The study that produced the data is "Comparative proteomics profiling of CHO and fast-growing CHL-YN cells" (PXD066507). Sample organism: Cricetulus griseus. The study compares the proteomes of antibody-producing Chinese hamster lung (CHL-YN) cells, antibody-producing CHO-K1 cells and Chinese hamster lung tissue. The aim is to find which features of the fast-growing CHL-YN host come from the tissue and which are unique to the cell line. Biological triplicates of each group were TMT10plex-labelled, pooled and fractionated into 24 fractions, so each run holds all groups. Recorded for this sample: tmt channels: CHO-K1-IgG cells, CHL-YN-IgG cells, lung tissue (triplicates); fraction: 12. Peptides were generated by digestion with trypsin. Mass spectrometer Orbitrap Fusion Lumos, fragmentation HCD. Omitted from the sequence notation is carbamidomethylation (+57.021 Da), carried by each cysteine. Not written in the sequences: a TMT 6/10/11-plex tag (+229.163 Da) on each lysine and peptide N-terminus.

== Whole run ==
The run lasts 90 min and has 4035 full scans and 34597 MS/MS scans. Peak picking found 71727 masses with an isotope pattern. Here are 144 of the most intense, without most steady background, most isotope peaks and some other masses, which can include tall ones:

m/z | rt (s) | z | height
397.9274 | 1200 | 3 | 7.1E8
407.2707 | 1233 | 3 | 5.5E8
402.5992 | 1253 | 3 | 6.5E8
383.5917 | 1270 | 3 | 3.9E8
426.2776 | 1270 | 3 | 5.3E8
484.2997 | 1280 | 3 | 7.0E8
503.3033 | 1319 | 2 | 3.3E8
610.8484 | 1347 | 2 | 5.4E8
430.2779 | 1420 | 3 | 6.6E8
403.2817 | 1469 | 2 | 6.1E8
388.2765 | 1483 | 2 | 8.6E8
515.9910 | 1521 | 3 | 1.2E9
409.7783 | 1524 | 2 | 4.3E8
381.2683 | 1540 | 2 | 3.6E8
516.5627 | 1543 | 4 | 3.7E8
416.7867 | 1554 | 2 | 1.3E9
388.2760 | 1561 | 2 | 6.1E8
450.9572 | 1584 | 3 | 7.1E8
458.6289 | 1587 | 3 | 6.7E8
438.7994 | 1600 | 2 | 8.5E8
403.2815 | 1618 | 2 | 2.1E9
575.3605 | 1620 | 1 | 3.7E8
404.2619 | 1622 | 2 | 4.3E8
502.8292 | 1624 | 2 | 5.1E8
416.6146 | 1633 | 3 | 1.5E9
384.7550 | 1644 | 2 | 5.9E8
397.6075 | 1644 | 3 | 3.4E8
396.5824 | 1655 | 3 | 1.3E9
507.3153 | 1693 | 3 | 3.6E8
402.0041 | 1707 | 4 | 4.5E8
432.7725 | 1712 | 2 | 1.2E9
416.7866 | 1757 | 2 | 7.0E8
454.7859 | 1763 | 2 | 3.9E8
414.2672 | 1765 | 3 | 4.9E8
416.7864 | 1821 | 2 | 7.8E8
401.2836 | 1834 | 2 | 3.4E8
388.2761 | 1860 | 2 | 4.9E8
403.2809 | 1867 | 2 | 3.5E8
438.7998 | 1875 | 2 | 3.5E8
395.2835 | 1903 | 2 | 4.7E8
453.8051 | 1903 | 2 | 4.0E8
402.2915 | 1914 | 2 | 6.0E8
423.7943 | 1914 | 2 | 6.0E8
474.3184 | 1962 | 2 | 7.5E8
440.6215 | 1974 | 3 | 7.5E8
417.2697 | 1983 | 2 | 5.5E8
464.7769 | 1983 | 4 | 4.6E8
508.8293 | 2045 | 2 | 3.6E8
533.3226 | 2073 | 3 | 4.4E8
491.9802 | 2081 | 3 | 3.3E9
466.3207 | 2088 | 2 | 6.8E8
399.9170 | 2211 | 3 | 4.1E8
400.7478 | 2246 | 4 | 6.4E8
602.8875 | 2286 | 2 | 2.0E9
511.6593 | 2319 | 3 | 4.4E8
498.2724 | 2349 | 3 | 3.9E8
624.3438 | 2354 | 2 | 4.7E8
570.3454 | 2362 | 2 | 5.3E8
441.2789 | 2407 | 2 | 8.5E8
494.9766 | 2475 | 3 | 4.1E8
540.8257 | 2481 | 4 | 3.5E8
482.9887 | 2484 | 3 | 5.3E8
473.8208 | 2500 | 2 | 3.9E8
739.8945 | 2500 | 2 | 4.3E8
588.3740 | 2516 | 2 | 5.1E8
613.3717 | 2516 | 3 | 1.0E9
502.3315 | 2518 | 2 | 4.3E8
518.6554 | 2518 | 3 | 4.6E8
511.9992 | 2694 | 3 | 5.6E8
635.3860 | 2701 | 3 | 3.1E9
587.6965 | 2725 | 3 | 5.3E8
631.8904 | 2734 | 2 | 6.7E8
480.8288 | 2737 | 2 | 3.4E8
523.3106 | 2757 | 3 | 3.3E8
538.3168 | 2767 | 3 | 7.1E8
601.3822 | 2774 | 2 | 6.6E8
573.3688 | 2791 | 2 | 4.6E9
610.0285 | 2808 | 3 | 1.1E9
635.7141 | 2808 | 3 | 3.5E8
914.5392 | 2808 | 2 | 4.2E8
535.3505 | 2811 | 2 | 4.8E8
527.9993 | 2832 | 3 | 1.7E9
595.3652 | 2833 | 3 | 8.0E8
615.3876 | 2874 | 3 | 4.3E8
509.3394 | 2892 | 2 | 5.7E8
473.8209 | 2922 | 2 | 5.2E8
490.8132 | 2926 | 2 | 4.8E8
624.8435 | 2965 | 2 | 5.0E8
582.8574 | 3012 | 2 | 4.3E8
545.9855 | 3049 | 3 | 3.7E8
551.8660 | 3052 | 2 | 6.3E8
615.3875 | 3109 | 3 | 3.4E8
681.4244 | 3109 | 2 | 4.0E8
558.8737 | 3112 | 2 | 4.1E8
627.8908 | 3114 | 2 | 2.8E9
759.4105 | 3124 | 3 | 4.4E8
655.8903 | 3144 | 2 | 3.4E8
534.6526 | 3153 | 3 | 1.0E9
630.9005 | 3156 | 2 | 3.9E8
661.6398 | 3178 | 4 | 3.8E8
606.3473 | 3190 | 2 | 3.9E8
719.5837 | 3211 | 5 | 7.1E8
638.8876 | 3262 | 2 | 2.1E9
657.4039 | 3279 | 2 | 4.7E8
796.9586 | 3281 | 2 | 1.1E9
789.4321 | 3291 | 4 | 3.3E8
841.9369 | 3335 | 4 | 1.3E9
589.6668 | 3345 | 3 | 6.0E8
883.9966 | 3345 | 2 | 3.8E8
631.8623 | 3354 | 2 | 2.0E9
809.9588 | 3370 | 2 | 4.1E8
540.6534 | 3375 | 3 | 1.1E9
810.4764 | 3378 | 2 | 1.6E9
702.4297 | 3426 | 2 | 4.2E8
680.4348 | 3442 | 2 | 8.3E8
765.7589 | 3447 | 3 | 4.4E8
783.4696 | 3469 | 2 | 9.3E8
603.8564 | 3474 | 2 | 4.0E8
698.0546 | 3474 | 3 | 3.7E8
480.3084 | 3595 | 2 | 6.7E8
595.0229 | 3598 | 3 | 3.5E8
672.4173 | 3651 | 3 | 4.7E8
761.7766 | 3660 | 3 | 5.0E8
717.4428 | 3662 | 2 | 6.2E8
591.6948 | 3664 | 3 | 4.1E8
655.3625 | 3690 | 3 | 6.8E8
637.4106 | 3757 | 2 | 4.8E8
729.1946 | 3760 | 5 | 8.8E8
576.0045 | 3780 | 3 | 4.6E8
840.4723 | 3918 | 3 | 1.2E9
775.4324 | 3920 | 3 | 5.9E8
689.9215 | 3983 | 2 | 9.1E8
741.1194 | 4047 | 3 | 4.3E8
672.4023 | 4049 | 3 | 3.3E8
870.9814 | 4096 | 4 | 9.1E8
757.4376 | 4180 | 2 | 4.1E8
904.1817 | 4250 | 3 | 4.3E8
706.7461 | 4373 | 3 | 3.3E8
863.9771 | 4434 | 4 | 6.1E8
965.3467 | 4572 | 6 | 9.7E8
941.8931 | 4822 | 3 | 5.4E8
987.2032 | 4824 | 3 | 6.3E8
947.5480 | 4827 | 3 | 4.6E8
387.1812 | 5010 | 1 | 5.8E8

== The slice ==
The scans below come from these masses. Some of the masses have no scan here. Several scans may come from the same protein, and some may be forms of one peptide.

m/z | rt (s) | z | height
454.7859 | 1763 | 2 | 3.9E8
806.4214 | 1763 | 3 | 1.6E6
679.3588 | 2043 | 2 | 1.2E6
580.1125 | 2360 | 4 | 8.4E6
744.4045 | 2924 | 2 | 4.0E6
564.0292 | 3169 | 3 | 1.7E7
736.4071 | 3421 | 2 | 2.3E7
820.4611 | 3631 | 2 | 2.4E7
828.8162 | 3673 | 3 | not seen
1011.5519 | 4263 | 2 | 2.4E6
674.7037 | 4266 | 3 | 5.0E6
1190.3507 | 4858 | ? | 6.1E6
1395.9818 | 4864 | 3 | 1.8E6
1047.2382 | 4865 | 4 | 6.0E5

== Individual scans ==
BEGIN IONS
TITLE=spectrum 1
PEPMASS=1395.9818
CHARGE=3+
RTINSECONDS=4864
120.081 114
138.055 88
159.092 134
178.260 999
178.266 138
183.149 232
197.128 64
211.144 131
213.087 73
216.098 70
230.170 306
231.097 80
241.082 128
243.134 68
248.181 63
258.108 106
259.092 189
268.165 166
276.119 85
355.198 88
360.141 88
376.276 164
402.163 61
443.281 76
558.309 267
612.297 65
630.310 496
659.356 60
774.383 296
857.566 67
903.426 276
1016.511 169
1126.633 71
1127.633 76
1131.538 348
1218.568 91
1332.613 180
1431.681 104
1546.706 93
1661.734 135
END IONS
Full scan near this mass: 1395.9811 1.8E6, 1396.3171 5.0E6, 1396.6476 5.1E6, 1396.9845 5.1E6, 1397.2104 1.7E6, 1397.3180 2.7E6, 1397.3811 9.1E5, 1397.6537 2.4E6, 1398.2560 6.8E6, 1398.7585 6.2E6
What each peak is:
- y2, 276.119
- y6, 630.310
- b3, 443.281
- b4, 558.309
- b5, 659.356
- b6, 774.383
- b7, 903.426
- b8, 1016.511
- b9, 1131.538
- b10, 1218.568
- b11, 1332.613
- b12, 1431.681
- b13, 1546.706
- b14, 1661.734
- y2-H2O, 258.108
- y2-NH3, 259.092
- y4-H2O, 402.163
- y6-H2O, 612.297
- internal-IP-CO, 183.149
- internal-IP, 211.144
- internal-ET-H2O, 213.087
- internal-SQ, 216.098
- internal-ET, 231.097
- internal-EL, 243.134
- internal-PLG, 268.165
- internal-PLGS, 355.198
- internal-EET, 360.141
- immonium F, 120.081
- immonium W, 159.092
- tag ion, 230.170
Top hit: GGVDTDELDSNVDDWEEETIEFFVTEEIIPLGSQE
ID confidence: very likely, 90%
From: Eukaryotic translation initiation factor 3 subunit B (Eif3b, A0A3L7HQ14)

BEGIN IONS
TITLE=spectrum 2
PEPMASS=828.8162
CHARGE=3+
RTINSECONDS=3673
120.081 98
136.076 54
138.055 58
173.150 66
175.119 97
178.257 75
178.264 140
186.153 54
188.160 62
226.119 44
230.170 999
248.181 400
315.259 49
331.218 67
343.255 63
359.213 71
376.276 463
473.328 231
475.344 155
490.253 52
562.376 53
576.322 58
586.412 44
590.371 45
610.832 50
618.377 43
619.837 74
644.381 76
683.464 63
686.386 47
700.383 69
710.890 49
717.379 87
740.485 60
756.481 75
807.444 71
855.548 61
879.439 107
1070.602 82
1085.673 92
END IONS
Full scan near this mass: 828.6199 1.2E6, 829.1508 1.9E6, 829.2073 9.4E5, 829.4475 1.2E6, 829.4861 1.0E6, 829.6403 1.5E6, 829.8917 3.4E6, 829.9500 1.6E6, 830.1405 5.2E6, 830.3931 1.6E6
What each peak is:
- y1, 376.276
- y2, 475.344
- y3, 590.371
- y8, 1085.673
- b1, 331.218
- b6, 879.439
- b8 2+, 700.383
- internal-YKP, 618.377
- immonium F, 120.081
- immonium Y, 136.076
- tag ion, 230.170
Top hit: TFNATDYKPIATIDVK
ID confidence: very likely, 90%
From: DDB1- and CUL4-associated factor 1 (I79_006606, G3H8A6)
Probable second peptide in the scan: EMLNISGPPLK/2 at m/z 828.99, with b2 490.253, y3 586.412, y4 683.464, b4 717.379, y5 740.485

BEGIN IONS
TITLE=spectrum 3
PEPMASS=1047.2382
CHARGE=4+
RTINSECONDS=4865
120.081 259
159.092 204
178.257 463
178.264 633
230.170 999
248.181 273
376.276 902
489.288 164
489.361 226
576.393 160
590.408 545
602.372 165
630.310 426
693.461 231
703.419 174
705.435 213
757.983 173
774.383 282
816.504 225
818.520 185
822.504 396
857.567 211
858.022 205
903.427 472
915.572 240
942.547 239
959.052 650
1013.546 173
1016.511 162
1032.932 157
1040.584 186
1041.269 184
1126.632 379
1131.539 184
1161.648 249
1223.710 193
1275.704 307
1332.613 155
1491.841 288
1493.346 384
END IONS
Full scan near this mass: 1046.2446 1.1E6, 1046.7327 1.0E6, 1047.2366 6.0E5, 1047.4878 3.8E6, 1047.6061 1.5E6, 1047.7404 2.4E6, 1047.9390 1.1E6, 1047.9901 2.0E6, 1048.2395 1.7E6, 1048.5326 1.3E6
Same neutral mass as scan 1, in a different charge state and at about the same time. Shared peaks include scan 1's b6, b7, b8, b9, b11 and y6.
What each peak is:
- y6, 630.310
- b6, 774.383
- b7, 903.427
- b8, 1016.511
- b9, 1131.539
- b11, 1332.613
- immonium F, 120.081
- immonium W, 159.092
- tag ion, 230.170
Top hit: GGVDTDELDSNVDDWEEETIEFFVTEEIIPLGSQE
ID confidence: toss-up, 60%
Runners-up: other, toss-up, 40%
From: Eukaryotic translation initiation factor 3 subunit B (Eif3b, A0A3L7HQ14), if the peptide is right
Probable second peptide in the scan: GTTITLVLKEEASDYLELDTIK/3 at m/z 1047.27, with y1 376.276, b3 489.288, y2 489.361, y3 590.408, b4 602.372, b5 703.419, y4 705.435, b6 816.504, y5 818.520, b7 915.572, y8 1223.710

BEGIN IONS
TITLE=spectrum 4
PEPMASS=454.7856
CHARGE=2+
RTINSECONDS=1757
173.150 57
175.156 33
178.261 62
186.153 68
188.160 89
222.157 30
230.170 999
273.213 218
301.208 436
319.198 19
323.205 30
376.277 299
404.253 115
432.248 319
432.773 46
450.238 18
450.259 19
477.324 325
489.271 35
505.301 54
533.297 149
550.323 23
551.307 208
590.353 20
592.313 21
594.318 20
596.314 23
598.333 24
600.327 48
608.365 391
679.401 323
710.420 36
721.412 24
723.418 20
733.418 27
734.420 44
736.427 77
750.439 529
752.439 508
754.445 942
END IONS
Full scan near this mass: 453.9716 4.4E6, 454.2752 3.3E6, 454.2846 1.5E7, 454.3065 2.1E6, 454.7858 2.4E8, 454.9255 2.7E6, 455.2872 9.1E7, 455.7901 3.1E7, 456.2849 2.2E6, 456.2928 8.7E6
What each peak is: no ion series assigned
Top hit: no confident match

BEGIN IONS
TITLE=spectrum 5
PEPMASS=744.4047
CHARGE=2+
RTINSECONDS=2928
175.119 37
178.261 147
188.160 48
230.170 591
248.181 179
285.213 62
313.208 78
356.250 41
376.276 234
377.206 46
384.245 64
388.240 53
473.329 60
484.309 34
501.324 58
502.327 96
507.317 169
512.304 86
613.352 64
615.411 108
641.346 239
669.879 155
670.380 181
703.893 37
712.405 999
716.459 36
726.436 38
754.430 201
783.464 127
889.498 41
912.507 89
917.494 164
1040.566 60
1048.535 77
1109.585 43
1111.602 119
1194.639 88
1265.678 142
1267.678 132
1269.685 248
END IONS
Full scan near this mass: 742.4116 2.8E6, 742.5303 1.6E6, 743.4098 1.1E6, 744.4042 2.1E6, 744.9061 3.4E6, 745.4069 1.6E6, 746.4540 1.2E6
What each peak is:
- y1, 376.276
- y2, 507.317
- y3, 670.380
- y4, 783.464
- y5, 912.507
- y6, 1040.566
- y7, 1111.602
- b1, 377.206
- b2-CH4SO, 384.245
- b3-CH4SO, 512.304
- b4-CH4SO, 641.346
- b5-CH4SO, 754.430
- b6-CH4SO, 917.494
- b7-CH4SO, 1048.535
- precursor-CH4SO 2+, 712.405
- tag ion, 230.170
Top hit: M[Oxidation]AQELYMK
ID confidence: near certain, 99%
From: Eukaryotic translation initiation factor 3 subunit B (Eif3b, A0A3L7HQ14)

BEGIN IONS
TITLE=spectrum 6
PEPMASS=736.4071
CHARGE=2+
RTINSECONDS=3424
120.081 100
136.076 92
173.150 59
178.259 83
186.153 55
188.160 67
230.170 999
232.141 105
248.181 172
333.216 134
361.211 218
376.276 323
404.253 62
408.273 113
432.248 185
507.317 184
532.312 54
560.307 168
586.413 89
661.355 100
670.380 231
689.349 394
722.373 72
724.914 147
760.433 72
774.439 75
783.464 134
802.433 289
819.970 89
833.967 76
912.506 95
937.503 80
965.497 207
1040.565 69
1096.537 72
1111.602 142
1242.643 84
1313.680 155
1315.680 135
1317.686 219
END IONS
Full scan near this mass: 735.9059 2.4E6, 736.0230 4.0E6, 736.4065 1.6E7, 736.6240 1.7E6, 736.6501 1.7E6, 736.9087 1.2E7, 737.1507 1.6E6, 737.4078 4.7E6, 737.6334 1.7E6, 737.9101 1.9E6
Relative to scan 5, the neutral mass is about 16.00 Da lighter. Shared peaks include scan 5's y1, y2, y3, y4, y5, y6 and y7. Shifted by that mass: that scan's b1 to 361.211.
What each peak is:
- y1, 376.276
- y2, 507.317
- y3, 670.380
- y4, 783.464
- y5, 912.506
- y6, 1040.565
- y7, 1111.602
- b1, 361.211
- b2, 432.248
- b3, 560.307
- b4, 689.349
- b5, 802.433
- b6, 965.497
- b7, 1096.537
- a1, 333.216
- a2, 404.253
- a3, 532.312
- a4, 661.355
- a5, 774.439
- a6, 937.503
- immonium Y, 136.076
- tag ion, 230.170
Top hit: MAQELYMK
ID confidence: near certain, 99%
From: Eukaryotic translation initiation factor 3 subunit B (Eif3b, A0A3L7HQ14)

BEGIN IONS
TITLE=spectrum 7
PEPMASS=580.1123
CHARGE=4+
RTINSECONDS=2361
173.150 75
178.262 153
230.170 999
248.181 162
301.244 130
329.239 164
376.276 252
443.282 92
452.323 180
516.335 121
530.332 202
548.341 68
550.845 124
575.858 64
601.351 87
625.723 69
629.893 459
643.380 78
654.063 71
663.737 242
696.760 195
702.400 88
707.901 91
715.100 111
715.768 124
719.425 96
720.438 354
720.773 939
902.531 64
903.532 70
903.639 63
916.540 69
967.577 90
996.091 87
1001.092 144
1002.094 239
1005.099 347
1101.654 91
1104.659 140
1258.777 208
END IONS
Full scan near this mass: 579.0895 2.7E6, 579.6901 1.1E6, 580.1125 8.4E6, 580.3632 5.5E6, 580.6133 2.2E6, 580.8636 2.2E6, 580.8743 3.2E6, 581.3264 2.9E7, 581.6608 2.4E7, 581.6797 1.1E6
What each peak is:
- y1, 376.276
- y4, 903.639
- y4 2+, 452.323
- y7, 1258.777
- y7 2+, 629.893
- y11 3+, 625.723
- y12 3+, 663.737
- b1, 329.239
- b2, 443.282
- b4, 601.351
- b5, 702.400
- b6 2+, 530.332
- b8 2+, 643.380
- b9 2+, 707.901
- a1, 301.244
- precursor-NH3 4+, 575.858
- tag ion, 230.170
Top hit: VNSATKPEEGLKK
ID confidence: near certain, 99%
From: DDB1- and CUL4-associated factor 1 (I79_006606, G3H8A6)

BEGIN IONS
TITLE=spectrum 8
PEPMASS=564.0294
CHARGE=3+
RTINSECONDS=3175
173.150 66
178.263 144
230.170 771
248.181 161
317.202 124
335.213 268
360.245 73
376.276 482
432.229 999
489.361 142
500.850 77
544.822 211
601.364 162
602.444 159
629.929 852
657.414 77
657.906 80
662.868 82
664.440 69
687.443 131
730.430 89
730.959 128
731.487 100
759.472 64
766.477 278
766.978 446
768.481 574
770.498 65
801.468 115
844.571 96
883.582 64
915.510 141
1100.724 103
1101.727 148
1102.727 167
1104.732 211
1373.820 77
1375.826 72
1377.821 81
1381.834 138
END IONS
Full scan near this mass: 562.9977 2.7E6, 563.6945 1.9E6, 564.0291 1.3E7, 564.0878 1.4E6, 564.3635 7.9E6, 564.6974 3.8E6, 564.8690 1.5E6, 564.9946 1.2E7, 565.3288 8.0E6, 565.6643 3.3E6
What each peak is:
- y1, 376.276
- y2, 489.361
- y3, 602.444
- y4, 731.487
- y5, 844.571
- y7 2+, 629.929
- y8 2+, 687.443
- b1, 317.202
- b2, 432.229
- b6 2+, 544.822
- b7 2+, 601.364
- b8 2+, 657.906
- internal-GKIE, 657.414
- tag ion, 230.170
Top hit: SN[Deamidated]GKIELIK
ID confidence: near certain, 99%
From: Eukaryotic translation initiation factor 3 subunit B (Eif3b, A0A3L7HQ14)

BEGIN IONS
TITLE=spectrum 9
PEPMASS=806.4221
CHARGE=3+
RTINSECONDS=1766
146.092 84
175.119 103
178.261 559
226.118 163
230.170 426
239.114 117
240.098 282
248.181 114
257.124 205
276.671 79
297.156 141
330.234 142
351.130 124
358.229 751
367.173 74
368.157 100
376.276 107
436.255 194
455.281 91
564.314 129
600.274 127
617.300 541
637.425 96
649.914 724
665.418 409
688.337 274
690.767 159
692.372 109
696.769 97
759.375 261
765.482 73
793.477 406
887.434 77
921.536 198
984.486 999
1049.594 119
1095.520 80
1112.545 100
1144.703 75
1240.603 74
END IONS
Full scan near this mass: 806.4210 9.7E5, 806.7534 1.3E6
What each peak is:
- y1, 175.119
- y6, 617.300
- y7, 688.337
- y8, 759.375
- y9, 887.434
- y10, 984.486
- y11, 1112.545
- y12, 1240.603
- b1, 358.229
- b2, 455.281
- b4, 665.418
- b5, 793.477
- b6, 921.536
- b7, 1049.594
- y6-NH3, 600.274
- y11-NH3, 1095.520
- a1, 330.234
- a4, 637.425
- a5, 765.482
- internal-QP, 226.118
- internal-QQ, 257.124
- internal-PQA, 297.156
- internal-PPLQ, 436.255
- internal-PPLQQ, 564.314
- internal-PPLQQQ, 692.372
- tag ion, 230.170
Top hit: QPPLQQQQQQPQAAPSGSNR
ID confidence: near certain, 99%
From: Nucleoporin NUP42 (Nup42, A0A8C2ML28)

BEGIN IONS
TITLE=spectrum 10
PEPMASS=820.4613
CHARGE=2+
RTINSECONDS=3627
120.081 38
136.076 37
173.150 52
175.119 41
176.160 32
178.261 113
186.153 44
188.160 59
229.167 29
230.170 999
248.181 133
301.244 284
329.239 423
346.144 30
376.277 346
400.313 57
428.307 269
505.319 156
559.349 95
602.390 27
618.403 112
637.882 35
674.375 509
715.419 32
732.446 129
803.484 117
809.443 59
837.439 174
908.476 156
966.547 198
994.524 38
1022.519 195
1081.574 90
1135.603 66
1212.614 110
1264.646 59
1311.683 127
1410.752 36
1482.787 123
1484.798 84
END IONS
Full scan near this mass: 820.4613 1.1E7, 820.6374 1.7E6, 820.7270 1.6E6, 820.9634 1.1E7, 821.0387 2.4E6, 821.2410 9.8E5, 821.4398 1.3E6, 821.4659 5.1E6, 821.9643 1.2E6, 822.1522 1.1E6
What each peak is:
- y1, 376.277
- y2, 505.319
- y3, 618.403
- y4, 732.446
- y5, 803.484
- y6, 966.547
- y7, 1081.574
- y8, 1212.614
- y9, 1311.683
- b1, 329.239
- b2, 428.307
- b3, 559.349
- b4, 674.375
- b5, 837.439
- b6, 908.476
- b7, 1022.519
- b8, 1135.603
- b9, 1264.646
- y4-NH3, 715.419
- a1, 301.244
- a2, 400.313
- a5, 809.443
- a7, 994.524
- internal-VMD, 346.144
- immonium Y, 136.076
- tag ion, 230.170
Top hit: VVMDYANLEK
ID confidence: near certain, 99%
From: Purine nucleoside phosphorylase (Pnp, A0A061ILE8)

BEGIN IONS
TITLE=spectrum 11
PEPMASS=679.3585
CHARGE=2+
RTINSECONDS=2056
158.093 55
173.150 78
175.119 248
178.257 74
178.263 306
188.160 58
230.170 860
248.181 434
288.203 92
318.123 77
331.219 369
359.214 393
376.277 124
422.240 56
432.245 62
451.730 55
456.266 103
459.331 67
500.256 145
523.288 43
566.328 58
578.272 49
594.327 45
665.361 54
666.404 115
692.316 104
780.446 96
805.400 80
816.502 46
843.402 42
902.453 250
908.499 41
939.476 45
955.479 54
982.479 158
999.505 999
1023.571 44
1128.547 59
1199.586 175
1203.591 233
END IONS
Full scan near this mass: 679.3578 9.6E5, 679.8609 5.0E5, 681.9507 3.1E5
What each peak is:
- y1, 175.119
- y5, 578.272
- y6, 692.316
- y7, 805.400
- y8, 902.453
- y8 2+, 451.730
- y9, 999.505
- y9 2+, 500.256
- b1, 359.214
- b2, 456.266
- b4, 666.404
- b5, 780.446
- b8, 1023.571
- y1-NH3, 158.093
- y2-NH3, 318.123
- y9-NH3, 982.479
- a1, 331.219
- internal-PPLN, 422.240
- internal-PPLNT, 523.288
- internal-PPLNTA, 594.327
- tag ion, 230.170
Top hit: EPPLNTAACR
ID confidence: near certain, 99%
From: DDB1- and CUL4-associated factor 1 (I79_006606, G3H8A6)

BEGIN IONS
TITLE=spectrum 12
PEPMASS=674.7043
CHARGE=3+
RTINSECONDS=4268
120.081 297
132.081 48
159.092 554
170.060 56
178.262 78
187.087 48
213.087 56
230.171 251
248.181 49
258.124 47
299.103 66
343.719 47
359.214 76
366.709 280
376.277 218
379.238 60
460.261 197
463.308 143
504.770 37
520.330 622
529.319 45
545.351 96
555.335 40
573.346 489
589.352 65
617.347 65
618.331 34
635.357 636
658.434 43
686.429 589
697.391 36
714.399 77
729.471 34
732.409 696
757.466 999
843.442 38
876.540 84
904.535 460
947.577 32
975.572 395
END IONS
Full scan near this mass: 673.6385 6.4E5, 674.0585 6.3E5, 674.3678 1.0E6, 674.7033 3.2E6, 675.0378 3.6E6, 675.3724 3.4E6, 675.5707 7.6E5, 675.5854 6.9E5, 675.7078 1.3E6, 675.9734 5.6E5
What each peak is:
- y1, 376.277
- y2, 463.308
- y3, 520.330
- y4, 635.357
- y5, 732.409
- y5 2+, 366.709
- b1, 359.214
- b2, 460.261
- b3, 573.346
- b4, 686.429
- b5, 757.466
- b6, 904.535
- b7, 975.572
- y4-H2O, 617.347
- y4-NH3, 618.331
- y5-H2O, 714.399
- y6-H2O, 843.442
- b3-H2O, 555.335
- a3, 545.351
- a4, 658.434
- a5, 729.471
- a6, 876.540
- a7, 947.577
- internal-PN[Deamidated], 213.087
- internal-AW, 258.124
- immonium F, 120.081
- immonium W, 159.092
- tag ion, 230.171
Top hit: ETIIAFAWEPN[Deamidated]GSK
ID confidence: near certain, 99%
From: Eukaryotic translation initiation factor 3 subunit B (Eif3b, A0A3L7HQ14)

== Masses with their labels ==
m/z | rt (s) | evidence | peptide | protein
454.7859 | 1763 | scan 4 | no label | -
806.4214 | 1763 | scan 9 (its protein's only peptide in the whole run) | QPPLQQQQQQPQAAPSGSNR | Nup42 (rests on one peptide)
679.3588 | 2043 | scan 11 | EPPLNTAACR | DDB1- and CUL4-associated factor 1 (G3H8A6)
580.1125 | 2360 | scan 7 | VNSATKPEEGLKK | DDB1- and CUL4-associated factor 1 (G3H8A6)
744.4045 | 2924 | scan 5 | M[Oxidation]AQELYMK | Eif3b
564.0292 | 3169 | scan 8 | SN[Deamidated]GKIELIK | Eif3b
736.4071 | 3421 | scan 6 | MAQELYMK | Eif3b
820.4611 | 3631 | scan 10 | VVMDYANLEK | Pnp
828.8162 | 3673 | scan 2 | TFNATDYKPIATIDVK | DDB1- and CUL4-associated factor 1 (G3H8A6)
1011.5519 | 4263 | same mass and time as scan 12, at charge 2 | ETIIAFAWEPN[Deamidated]GSK | Eif3b
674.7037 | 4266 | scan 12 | ETIIAFAWEPN[Deamidated]GSK | Eif3b
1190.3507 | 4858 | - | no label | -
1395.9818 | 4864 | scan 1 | GGVDTDELDSNVDDWEEETIEFFVTEEIIPLGSQE | Eif3b
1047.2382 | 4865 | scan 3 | GGVDTDELDSNVDDWEEETIEFFVTEEIIPLGSQE (uncertain) | Eif3b, if the peptide is right

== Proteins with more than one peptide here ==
- Scans 1, 5, 6, 8 and 12: 4 peptides of Eukaryotic translation initiation factor 3 subunit B (Eif3b, A0A3L7HQ14). These scans cover residues 550-563, 583-591, 750-757 and 767-801 of its 801 residues. Scan 3 may belong here too.
- Scans 2, 7 and 11: 3 peptides of DDB1- and CUL4-associated factor 1 (I79_006606, G3H8A6). These scans cover residues 98-107, 252-264 and 1334-1349 of its 1529 residues.